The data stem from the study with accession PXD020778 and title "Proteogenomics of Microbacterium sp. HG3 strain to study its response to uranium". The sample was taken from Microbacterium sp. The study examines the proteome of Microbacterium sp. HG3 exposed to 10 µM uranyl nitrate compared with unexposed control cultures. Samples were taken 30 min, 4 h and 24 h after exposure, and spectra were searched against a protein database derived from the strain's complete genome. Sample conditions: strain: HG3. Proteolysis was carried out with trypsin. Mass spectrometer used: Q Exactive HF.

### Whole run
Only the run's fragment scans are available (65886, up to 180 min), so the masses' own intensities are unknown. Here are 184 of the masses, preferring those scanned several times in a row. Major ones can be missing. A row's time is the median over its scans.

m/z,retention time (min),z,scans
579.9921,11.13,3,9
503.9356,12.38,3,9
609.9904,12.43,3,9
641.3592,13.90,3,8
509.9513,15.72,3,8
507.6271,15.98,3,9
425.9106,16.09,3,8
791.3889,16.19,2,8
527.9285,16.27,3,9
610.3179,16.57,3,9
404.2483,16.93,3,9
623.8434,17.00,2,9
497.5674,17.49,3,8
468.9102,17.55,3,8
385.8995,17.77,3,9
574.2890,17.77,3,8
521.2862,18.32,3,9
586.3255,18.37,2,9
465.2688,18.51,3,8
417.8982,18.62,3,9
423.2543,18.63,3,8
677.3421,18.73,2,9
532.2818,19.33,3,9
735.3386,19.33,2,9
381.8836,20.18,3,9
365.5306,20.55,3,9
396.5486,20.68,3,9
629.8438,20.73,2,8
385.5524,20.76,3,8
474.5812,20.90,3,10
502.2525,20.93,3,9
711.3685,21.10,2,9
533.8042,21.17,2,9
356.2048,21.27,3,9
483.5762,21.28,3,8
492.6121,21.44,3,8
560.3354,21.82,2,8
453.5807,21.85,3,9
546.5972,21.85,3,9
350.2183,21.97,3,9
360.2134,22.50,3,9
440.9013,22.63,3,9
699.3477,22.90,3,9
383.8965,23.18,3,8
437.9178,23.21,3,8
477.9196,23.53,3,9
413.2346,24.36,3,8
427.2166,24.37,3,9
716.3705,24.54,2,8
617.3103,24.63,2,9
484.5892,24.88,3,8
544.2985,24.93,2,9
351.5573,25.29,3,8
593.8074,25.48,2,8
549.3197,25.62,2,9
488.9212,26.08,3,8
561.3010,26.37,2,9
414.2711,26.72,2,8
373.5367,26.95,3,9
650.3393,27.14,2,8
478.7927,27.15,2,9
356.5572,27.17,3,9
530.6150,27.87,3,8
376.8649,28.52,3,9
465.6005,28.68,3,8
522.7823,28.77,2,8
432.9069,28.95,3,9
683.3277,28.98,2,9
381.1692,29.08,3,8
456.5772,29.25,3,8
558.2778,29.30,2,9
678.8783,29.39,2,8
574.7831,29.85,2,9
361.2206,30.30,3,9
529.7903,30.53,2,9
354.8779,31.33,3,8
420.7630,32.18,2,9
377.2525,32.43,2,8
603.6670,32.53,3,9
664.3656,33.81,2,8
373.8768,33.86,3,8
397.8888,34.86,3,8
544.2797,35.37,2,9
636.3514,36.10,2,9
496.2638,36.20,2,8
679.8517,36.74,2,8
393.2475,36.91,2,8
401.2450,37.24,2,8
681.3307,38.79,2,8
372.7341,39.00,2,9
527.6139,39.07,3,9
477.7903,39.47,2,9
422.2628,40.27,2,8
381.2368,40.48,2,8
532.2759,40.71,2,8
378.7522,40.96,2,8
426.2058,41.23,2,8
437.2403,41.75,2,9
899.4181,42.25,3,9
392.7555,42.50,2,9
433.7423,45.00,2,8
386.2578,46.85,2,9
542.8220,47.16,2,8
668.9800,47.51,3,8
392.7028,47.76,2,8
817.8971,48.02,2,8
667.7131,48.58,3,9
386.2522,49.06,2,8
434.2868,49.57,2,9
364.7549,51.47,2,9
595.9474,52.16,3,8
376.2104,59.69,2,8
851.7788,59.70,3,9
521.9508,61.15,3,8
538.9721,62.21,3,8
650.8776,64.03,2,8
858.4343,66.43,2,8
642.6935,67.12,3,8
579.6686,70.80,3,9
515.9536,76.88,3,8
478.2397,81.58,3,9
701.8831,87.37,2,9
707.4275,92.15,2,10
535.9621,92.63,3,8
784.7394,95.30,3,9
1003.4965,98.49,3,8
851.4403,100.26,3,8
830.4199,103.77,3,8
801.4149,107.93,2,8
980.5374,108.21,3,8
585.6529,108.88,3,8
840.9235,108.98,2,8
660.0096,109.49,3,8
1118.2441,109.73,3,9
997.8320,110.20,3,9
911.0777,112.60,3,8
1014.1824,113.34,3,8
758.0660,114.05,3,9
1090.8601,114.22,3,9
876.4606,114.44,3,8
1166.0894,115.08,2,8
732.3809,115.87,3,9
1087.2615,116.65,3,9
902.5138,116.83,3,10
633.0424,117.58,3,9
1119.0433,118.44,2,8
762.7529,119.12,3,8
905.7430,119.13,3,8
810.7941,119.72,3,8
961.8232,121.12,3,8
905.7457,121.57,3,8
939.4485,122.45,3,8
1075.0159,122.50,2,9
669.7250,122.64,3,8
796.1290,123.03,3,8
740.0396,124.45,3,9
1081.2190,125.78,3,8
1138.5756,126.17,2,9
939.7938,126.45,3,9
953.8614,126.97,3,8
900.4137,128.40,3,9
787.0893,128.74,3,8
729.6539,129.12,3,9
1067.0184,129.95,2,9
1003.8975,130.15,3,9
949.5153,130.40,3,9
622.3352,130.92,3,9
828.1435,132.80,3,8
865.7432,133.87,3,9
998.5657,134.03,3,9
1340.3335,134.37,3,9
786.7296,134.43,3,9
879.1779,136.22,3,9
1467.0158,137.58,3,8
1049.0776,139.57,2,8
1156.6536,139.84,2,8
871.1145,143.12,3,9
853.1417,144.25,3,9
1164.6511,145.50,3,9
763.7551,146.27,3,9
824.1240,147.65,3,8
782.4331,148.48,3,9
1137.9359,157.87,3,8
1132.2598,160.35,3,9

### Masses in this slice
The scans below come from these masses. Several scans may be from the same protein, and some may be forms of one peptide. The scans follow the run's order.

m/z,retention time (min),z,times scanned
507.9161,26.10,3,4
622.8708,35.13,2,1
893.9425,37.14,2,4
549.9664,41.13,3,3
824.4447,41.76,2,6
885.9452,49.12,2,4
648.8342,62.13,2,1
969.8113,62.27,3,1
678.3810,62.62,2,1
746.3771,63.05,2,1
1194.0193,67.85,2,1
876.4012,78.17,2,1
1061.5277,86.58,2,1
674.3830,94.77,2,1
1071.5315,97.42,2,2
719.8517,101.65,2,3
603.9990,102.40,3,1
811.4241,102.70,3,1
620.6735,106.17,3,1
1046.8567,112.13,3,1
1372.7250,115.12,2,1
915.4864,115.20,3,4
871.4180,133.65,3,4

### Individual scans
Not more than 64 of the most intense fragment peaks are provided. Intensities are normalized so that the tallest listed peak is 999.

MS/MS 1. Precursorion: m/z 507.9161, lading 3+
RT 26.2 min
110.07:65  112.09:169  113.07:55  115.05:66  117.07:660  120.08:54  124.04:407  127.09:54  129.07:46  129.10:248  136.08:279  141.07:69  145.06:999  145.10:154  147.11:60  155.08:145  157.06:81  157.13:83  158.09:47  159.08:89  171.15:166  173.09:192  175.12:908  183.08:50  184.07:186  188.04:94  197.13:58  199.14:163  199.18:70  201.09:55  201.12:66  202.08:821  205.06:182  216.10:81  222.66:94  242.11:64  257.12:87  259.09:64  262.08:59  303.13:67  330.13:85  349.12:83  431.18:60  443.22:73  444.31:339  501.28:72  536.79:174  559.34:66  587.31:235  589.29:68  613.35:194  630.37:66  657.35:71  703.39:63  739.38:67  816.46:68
Hits:
1) SGGM[+15.9949]TAEEIADLRR 0.99
Peak identities: 175.12 (y1), 444.31 (y3), 222.66 (y3++), 559.34 (y4), 630.37 (y5), 501.28 (y8++), 536.79 (y9++), 587.31 (y10++), 145.06 (b2), 202.08 (b3), 349.12 (b4), 158.09 (y1-NH3), 613.35 (y5-NH3), 184.07 (b3-H2O), 117.07 (a2), 115.05 (GG internal), 145.10 (TA-CO internal), 155.08 (TA-H2O internal), 173.09 (TA internal), 183.08 (AE-H2O internal), 201.09 (AE internal), 205.06 (GM[+15.9949] internal), 259.09 (EE internal), 262.08 (GGM[+15.9949] internal), 330.13 (AEE internal), 431.18 (TAEE internal), 443.22 (AEEI internal), 112.09 (immonium R-NH3)

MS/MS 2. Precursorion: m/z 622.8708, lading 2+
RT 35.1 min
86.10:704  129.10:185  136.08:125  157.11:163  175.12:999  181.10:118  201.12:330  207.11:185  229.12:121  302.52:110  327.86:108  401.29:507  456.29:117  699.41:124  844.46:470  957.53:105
Hits:
1) RTVALTSDLIR 0.90
Peak identities: 175.12 (y1), 401.29 (y3), 844.46 (b8), 957.53 (b9), 157.11 (y1-H2O), 201.12 (TV internal), 229.12 (DL internal), 86.10 (immonium L/I)

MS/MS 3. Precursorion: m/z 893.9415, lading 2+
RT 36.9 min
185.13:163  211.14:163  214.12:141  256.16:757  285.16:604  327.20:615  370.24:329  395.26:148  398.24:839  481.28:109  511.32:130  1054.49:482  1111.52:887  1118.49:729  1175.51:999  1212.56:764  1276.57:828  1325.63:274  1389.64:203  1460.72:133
Hits:
1) AAIAALTGPQNEAEQM[+15.9949]R 0.90
Peak identities: 1118.49 (y9), 1175.51 (y10), 1276.57 (y11), 1389.64 (y12), 256.16 (b3), 327.20 (b4), 398.24 (b5), 511.32 (b6), 1054.49 (y9-CH4SO), 1111.52 (y10-CH4SO), 1212.56 (y11-CH4SO), 370.24 (a5), 185.13 (AI internal)

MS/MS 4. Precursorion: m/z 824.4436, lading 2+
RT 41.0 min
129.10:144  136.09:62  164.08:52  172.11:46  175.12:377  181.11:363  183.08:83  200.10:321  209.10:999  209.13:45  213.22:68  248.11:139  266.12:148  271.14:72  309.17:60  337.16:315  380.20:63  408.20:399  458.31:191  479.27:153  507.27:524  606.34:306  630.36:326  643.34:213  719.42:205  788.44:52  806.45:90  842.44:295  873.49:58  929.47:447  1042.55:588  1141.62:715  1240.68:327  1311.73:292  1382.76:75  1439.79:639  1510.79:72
Hits:
1) HAGAAVVLSPDGDIVAR 0.99
Peak identities: 175.12 (y1), 458.31 (y4), 630.36 (y6), 842.44 (y8), 929.47 (y9), 1042.55 (y10), 1141.62 (y11), 1240.68 (y12), 1311.73 (y13), 1382.76 (y14), 1439.79 (y15), 209.10 (b2), 266.12 (b3), 337.16 (b4), 408.20 (b5), 507.27 (b6), 606.34 (b7), 719.42 (b8), 806.45 (b9), 248.11 (b3-H2O), 788.44 (b9-H2O), 181.11 (a2), 309.17 (a4), 380.20 (a5), 479.27 (a6), 200.10 (AGA internal), 271.14 (AGAA internal)

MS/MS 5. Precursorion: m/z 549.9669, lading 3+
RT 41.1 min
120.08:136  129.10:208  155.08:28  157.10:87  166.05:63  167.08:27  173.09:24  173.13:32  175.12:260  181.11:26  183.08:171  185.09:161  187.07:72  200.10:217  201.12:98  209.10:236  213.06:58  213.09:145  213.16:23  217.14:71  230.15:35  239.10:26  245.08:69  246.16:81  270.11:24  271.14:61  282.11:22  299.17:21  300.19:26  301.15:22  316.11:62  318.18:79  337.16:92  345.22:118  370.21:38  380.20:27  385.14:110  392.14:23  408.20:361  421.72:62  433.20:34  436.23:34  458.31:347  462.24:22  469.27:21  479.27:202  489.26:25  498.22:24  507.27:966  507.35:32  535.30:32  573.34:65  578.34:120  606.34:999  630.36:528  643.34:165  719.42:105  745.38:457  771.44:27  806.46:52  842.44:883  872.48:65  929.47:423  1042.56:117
Same neutral mass as scan 4, in a different charge state and at about the same time. Shared peaks include scan 4's b8, b9, y1, y4, y6, y8, y9 and y10.
Hits:
1) HAGAAVVLSPDGDIVAR 0.99
Peak identities: 175.12 (y1), 246.16 (y2), 345.22 (y3), 458.31 (y4), 573.34 (y5), 630.36 (y6), 745.38 (y7), 842.44 (y8), 421.72 (y8++), 929.47 (y9), 1042.56 (y10), 209.10 (b2), 337.16 (b4), 408.20 (b5), 507.27 (b6), 606.34 (b7), 719.42 (b8), 806.46 (b9), 489.26 (b6-H2O), 181.11 (a2), 380.20 (a5), 479.27 (a6), 578.34 (a7), 157.10 (SP-CO internal), 167.08 (SP-H2O internal), 173.13 (LS-CO internal), 185.09 (SP internal), 200.10 (AGA internal), 201.12 (LS internal), 213.09 (PD internal), 213.16 (VL internal), 270.11 (PDG internal), 271.14 (AGAA internal), 299.17 (GAAV internal), 300.19 (VLS internal), 385.14 (PDGD internal), 498.22 (PDGDI internal)

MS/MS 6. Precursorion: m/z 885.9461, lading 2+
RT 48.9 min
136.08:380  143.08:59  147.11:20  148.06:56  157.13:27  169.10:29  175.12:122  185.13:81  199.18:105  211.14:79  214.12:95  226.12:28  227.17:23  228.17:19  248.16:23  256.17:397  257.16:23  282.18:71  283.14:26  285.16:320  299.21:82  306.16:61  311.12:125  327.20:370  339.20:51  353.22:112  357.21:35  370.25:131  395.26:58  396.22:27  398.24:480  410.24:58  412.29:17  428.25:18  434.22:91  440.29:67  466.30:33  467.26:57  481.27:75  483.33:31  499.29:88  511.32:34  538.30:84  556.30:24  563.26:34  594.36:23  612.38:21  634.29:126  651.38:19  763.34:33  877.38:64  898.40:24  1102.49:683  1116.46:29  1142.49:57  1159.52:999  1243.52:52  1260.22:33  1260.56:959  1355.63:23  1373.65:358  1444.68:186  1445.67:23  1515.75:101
Compared with scan 3, this peptide measures about 15.99 Da lighter. The peaks in common include scan 3's b3, b4, b5 and b6. Moved by the same mass: scan 3's y9 to 1102.49, y10 to 1159.52, y11 to 1260.56, y12 to 1373.65.
Hits:
1) AAIAALTGPQNEAEQMR 0.99
Peak identities: 175.12 (y1), 306.16 (y2), 434.22 (y3), 563.26 (y4), 634.29 (y5), 763.34 (y6), 877.38 (y7), 1102.49 (y9), 1159.52 (y10), 1260.56 (y11), 1373.65 (y12), 1444.68 (y13), 143.08 (b2), 256.17 (b3), 327.20 (b4), 398.24 (b5), 511.32 (b6), 612.38 (b7), 1142.49 (y10-NH3), 1355.63 (y12-H2O), 594.36 (b7-H2O), 651.38 (b8-H2O), 228.17 (a3), 299.21 (a4), 370.25 (a5), 483.33 (a6), 157.13 (AI-CO internal), 185.13 (AI internal), 226.12 (PQ internal), 283.14 (GPQ internal), 357.21 (AALT internal)

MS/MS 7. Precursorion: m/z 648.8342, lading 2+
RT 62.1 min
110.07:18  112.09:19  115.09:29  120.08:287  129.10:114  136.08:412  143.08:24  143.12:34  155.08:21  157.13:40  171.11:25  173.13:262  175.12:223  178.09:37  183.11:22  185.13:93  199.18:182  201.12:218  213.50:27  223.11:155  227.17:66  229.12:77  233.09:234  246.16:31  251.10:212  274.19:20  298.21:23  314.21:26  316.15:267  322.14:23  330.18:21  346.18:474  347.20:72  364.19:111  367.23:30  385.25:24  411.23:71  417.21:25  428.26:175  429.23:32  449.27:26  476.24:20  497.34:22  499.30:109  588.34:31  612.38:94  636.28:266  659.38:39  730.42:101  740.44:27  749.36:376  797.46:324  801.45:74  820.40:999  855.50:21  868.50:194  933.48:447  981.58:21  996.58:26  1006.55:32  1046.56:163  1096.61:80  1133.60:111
Hits:
1) YSLIALC[+57.0215]ETAR 0.99
Peak identities: 175.12 (y1), 246.16 (y2), 347.20 (y3), 476.24 (y4), 636.28 (y5), 749.36 (y6), 820.40 (y7), 933.48 (y8), 1046.56 (y9), 1133.60 (y10), 251.10 (b2), 364.19 (b3), 330.18 (y3-NH3), 233.09 (b2-H2O), 346.18 (b3-H2O), 223.11 (a2), 157.13 (IA-CO internal), 185.13 (IA internal), 199.18 (LI-CO internal), 227.17 (LI internal), 298.21 (LIA internal), 314.21 (SLI internal), 385.25 (SLIA internal), 112.09 (immonium R-NH3), 136.08 (immonium Y)
Probably mixed in: SLDLAGQLAPGVR/2 at m/z 648.87, with 201.12 (b2), 274.19 (y2), 316.15 (b3), 428.26 (y4), 429.23 (b4), 499.30 (y5), 612.38 (y6), 740.44 (y7), 797.46 (y8), 868.50 (y9), 981.58 (y10), 1096.61 (y11)

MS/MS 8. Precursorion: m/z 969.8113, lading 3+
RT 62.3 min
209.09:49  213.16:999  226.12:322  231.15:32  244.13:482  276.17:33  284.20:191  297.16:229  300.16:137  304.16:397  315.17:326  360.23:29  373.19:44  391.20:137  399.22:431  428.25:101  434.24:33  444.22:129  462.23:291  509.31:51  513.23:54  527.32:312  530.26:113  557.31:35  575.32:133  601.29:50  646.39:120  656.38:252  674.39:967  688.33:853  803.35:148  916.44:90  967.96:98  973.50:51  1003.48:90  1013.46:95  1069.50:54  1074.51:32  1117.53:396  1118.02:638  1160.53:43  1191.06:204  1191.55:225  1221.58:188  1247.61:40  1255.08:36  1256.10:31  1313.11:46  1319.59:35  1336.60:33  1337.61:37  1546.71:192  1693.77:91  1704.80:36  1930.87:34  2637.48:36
Hits:
1) VLADKFPSDTNVQRDFASIDSAPEER 0.99
Peak identities: 304.16 (y2), 530.26 (y4), 601.29 (y5), 688.33 (y6), 803.35 (y7), 916.44 (y8), 1003.48 (y9), 1074.51 (y10), 1221.58 (y11), 1336.60 (y12), 967.96 (y17++), 1117.53 (y20++), 1191.06 (y21++), 1255.08 (y22++), 213.16 (b2), 284.20 (b3), 399.22 (b4), 527.32 (b5), 674.39 (b6), 973.50 (b9), 513.23 (y4-NH3), 1319.59 (y12-NH3), 509.31 (b5-H2O), 656.38 (b6-H2O), 646.39 (a6), 244.13 (DK internal), 276.17 (KF internal), 300.16 (LAD internal), 315.17 (ADK internal), 391.20 (DKF internal), 428.25 (LADK internal), 462.23 (ADKF internal), 1118.02 (y20++ isotope), 1337.61 (y12 isotope)

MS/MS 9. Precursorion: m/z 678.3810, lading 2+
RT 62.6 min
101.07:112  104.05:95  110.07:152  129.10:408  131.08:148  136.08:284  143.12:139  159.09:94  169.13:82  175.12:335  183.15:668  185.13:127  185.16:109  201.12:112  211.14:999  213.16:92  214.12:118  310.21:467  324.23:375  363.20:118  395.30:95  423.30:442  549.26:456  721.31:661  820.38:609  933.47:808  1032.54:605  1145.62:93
Hits:
1) LPIVLVGDGETSR 0.90
2) LPLVLVGDGETSR 0.10
These differ only by I and L, which have the same mass.
Peak identities for the first candidate: 175.12 (y1), 363.20 (y3), 549.26 (y5), 721.31 (y7), 820.38 (y8), 933.47 (y9), 1032.54 (y10), 1145.62 (y11), 211.14 (b2), 324.23 (b3), 423.30 (b4), 183.15 (a2), 395.30 (a4), 185.16 (IV-CO internal), 213.16 (IV internal), 310.21 (PIV internal)

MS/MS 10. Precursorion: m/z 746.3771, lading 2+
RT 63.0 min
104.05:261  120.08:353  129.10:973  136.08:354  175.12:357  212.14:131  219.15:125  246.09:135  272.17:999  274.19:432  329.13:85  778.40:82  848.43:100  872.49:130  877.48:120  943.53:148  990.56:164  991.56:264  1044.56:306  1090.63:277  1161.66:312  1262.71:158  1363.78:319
Hits:
1) MNTTTAALDLADVR 0.90
Peak identities: 175.12 (y1), 274.19 (y2), 872.49 (y8), 943.53 (y9), 1044.56 (y10), 246.09 (b2), 329.13 (b3-H2O), 104.05 (immonium M)

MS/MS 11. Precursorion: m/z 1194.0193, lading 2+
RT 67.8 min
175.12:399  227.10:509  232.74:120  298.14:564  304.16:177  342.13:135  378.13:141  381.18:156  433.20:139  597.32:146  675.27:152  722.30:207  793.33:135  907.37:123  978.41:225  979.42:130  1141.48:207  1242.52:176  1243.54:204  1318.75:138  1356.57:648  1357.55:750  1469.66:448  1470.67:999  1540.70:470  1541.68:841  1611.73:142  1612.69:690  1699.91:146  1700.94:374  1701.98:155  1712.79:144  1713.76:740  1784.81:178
Hits:
1) FDDPEATAALNTYANASSDEER 0.99
Peak identities: 175.12 (y1), 304.16 (y2), 433.20 (y3), 722.30 (y6), 793.33 (y7), 907.37 (y8), 978.41 (y9), 1141.48 (y10), 1242.52 (y11), 1356.57 (y12), 1469.66 (y13), 1540.70 (y14), 1611.73 (y15), 1712.79 (y16), 378.13 (b3), 675.27 (b6), 298.14 (PEA internal), 342.13 (DPE internal)

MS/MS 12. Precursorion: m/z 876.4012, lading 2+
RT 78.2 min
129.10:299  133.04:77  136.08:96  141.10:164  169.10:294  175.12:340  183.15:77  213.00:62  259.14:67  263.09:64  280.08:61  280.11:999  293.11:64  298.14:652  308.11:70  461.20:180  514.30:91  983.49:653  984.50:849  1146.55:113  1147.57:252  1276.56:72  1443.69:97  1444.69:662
Hits: no peptide assigned

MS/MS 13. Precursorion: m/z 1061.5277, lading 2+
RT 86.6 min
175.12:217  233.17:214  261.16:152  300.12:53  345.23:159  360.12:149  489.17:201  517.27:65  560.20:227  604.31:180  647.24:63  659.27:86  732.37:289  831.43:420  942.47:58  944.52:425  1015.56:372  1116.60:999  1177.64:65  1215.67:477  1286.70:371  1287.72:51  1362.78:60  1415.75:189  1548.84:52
Hits:
1) FLSPDM[+15.9949]EAVTALVQSGDVAR 0.99
Peak identities: 175.12 (y1), 345.23 (y3), 517.27 (y5), 604.31 (y6), 732.37 (y7), 831.43 (y8), 944.52 (y9), 1015.56 (y10), 1116.60 (y11), 1215.67 (y12), 1286.70 (y13), 1415.75 (y14), 261.16 (b2), 233.17 (a2), 300.12 (SPD internal), 360.12 (PDM[+15.9949] internal), 489.17 (PDM[+15.9949]E internal), 560.20 (PDM[+15.9949]EA internal), 659.27 (PDM[+15.9949]EAV internal)

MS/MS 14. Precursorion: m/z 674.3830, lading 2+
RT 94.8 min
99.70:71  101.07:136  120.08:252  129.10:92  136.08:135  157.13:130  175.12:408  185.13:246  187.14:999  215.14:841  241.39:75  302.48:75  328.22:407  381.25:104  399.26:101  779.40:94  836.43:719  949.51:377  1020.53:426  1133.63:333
Hits:
1) TLLALGTQLFDR 0.99
Peak identities: 175.12 (y1), 779.40 (y6), 836.43 (y7), 949.51 (y8), 1020.53 (y9), 1133.63 (y10), 215.14 (b2), 328.22 (b3), 399.26 (b4), 381.25 (b4-H2O), 187.14 (a2), 157.13 (LA-CO internal), 185.13 (LA internal), 101.07 (immonium Q), 120.08 (immonium F)

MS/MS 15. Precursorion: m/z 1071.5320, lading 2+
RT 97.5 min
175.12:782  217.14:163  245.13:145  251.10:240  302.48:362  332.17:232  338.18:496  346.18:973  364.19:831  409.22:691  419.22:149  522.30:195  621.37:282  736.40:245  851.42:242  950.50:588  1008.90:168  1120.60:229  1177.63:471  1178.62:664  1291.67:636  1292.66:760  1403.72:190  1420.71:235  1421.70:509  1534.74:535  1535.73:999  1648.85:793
Hits:
1) YSLMLNENGGIVDDVIAYR 0.99
Peak identities: 175.12 (y1), 338.18 (y2), 409.22 (y3), 522.30 (y4), 621.37 (y5), 736.40 (y6), 851.42 (y7), 950.50 (y8), 1120.60 (y10), 1177.63 (y11), 1291.67 (y12), 1420.71 (y13), 1534.74 (y14), 251.10 (b2), 364.19 (b3), 346.18 (b3-H2O), 217.14 (LM-CO internal), 245.13 (LM internal), 332.17 (SLM internal), 1178.62 (y11 isotope)

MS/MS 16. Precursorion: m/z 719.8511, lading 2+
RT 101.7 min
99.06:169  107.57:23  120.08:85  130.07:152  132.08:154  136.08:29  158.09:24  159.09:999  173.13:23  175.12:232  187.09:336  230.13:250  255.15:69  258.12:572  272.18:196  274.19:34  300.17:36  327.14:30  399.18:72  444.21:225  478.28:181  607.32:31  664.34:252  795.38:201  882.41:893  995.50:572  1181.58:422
Hits:
1) AWWLSMGEGFVR 0.99
Peak identities: 175.12 (y1), 274.19 (y2), 478.28 (y4), 607.32 (y5), 664.34 (y6), 795.38 (y7), 882.41 (y8), 995.50 (y9), 1181.58 (y10), 258.12 (b2), 444.21 (b3), 158.09 (y1-NH3), 230.13 (a2), 272.18 (WL-CO internal), 300.17 (WL internal), 120.08 (immonium F), 159.09 (immonium W)

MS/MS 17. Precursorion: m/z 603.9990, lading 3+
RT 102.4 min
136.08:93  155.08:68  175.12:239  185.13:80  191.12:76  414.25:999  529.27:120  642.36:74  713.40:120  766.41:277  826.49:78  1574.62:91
Hits:
1) FAPGVGGVLADLAIDPAAR 0.90
Peak identities: 175.12 (y1), 414.25 (y4), 642.36 (y6), 713.40 (y7), 826.49 (y8), 529.27 (b6), 191.12 (a2), 155.08 (PG internal), 185.13 (LA internal)

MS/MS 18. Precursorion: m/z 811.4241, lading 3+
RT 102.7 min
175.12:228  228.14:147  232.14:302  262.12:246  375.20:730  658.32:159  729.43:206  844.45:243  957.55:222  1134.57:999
Hits:
1) QVFPDAPAISASGSFIDEGVLVGR 0.90
Peak identities: 175.12 (y1), 232.14 (y2), 729.43 (y7), 844.45 (y8), 957.55 (y9), 228.14 (b2), 375.20 (b3), 658.32 (b6)

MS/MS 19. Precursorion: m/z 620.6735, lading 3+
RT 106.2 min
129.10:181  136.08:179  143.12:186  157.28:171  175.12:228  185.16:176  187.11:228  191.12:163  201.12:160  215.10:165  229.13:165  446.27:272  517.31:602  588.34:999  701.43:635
Hits:
1) FAVEDQLGAGAVIAALSAR picked at isotope +1 0.90
Peak identities: 175.12 (y1), 446.27 (y4), 517.31 (y5), 588.34 (y6), 701.43 (y7), 229.13 (y2-NH3), 191.12 (a2), 201.12 (LS internal)

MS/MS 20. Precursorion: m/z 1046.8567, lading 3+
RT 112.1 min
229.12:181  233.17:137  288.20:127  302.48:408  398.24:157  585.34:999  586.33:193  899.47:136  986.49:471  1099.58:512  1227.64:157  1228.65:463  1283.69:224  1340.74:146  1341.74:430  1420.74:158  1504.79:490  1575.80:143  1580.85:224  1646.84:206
Hits: not identified

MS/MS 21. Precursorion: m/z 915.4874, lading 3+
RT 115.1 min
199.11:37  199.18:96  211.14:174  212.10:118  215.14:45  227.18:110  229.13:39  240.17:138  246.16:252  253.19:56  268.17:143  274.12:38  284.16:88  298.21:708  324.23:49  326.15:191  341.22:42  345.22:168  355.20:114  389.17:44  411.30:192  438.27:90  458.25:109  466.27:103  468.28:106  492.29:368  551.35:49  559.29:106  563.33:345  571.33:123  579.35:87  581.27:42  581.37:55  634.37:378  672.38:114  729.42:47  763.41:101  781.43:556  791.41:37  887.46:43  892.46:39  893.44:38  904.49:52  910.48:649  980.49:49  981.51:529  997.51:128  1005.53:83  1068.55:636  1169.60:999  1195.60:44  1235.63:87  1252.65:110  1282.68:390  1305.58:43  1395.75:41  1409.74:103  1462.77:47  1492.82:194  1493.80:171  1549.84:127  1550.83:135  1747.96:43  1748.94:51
Hits:
1) AIILC[+57.0215]TPNNPTGPIITSAEFAAFVAR 0.99
Peak identities: 246.16 (y2), 345.22 (y3), 492.29 (y4), 563.33 (y5), 634.37 (y6), 781.43 (y7), 910.48 (y8), 981.51 (y9), 1068.55 (y10), 1169.60 (y11), 1282.68 (y12), 1395.75 (y13), 1492.82 (y14), 1549.84 (y15), 1747.96 (y17), 298.21 (b3), 411.30 (b4), 571.33 (b5), 672.38 (b6), 997.51 (b9), 1195.60 (b11), 1252.65 (b12), 1462.77 (b14), 229.13 (y2-NH3), 980.49 (b9-NH3), 199.11 (TP internal), 199.18 (II-CO internal), 211.14 (PI internal), 212.10 (PN internal), 215.14 (IT internal), 227.18 (II internal), 268.17 (GPI internal), 274.12 (LC[+57.0215] internal), 324.23 (PII internal), 326.15 (PNN internal), 389.17 (TSAE internal), 466.27 (PTGPI internal), 579.35 (PTGPII internal), 581.27 (PNNPTG internal), 1550.83 (y15 isotope)

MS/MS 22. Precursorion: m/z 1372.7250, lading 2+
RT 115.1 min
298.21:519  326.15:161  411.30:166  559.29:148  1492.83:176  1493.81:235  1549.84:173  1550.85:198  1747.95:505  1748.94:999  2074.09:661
Same neutral mass as scan 21, in a different charge state and at about the same time. The peaks in common include scan 21's b3, b4, y14, y15 and y17.
Hits:
1) AIILC[+57.0215]TPNNPTGPIITSAEFAAFVAR 0.60
Peak identities: 1492.83 (y14), 1549.84 (y15), 1747.95 (y17), 298.21 (b3), 411.30 (b4), 326.15 (PNN internal), 1748.94 (y17 isotope)

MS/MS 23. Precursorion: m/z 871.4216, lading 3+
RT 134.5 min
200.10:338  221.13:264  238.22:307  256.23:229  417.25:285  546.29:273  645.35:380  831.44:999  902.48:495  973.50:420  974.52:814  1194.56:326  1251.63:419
Hits:
1) TFGAAPSYDTPAM[+15.9949]AELAAWVEEIR 0.90
Peak identities: 417.25 (y3), 546.29 (y4), 645.35 (y5), 831.44 (y6), 902.48 (y7), 973.50 (y8), 221.13 (a2), 200.10 (GAA internal)

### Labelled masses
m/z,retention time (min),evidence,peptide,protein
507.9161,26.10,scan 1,SGGM[+15.9949]TAEEIADLRR,-
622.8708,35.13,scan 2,RTVALTSDLIR,-
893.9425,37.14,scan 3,AAIAALTGPQNEAEQM[+15.9949]R,-
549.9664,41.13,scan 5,HAGAAVVLSPDGDIVAR,-
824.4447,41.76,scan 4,HAGAAVVLSPDGDIVAR,-
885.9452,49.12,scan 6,AAIAALTGPQNEAEQMR,-
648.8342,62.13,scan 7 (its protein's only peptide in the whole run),YSLIALC[+57.0215]ETAR,CoA ester lyase (A0AAD3X4V8) (rests on one peptide)
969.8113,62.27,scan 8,VLADKFPSDTNVQRDFASIDSAPEER,-
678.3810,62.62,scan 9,LPIVLVGDGETSR,-
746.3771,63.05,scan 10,MNTTTAALDLADVR,-
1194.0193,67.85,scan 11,FDDPEATAALNTYANASSDEER,-
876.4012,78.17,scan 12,unknown,-
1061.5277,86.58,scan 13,FLSPDM[+15.9949]EAVTALVQSGDVAR,-
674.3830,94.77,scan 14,TLLALGTQLFDR,-
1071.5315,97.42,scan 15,YSLMLNENGGIVDDVIAYR,-
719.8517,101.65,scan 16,AWWLSMGEGFVR,-
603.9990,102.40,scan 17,FAPGVGGVLADLAIDPAAR,-
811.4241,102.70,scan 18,QVFPDAPAISASGSFIDEGVLVGR,-
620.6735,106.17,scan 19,FAVEDQLGAGAVIAALSAR picked at isotope +1,-
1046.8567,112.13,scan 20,unknown,-
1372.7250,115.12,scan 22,AIILC[+57.0215]TPNNPTGPIITSAEFAAFVAR (uncertain),-
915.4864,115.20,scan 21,AIILC[+57.0215]TPNNPTGPIITSAEFAAFVAR,-
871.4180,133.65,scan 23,TFGAAPSYDTPAM[+15.9949]AELAAWVEEIR,-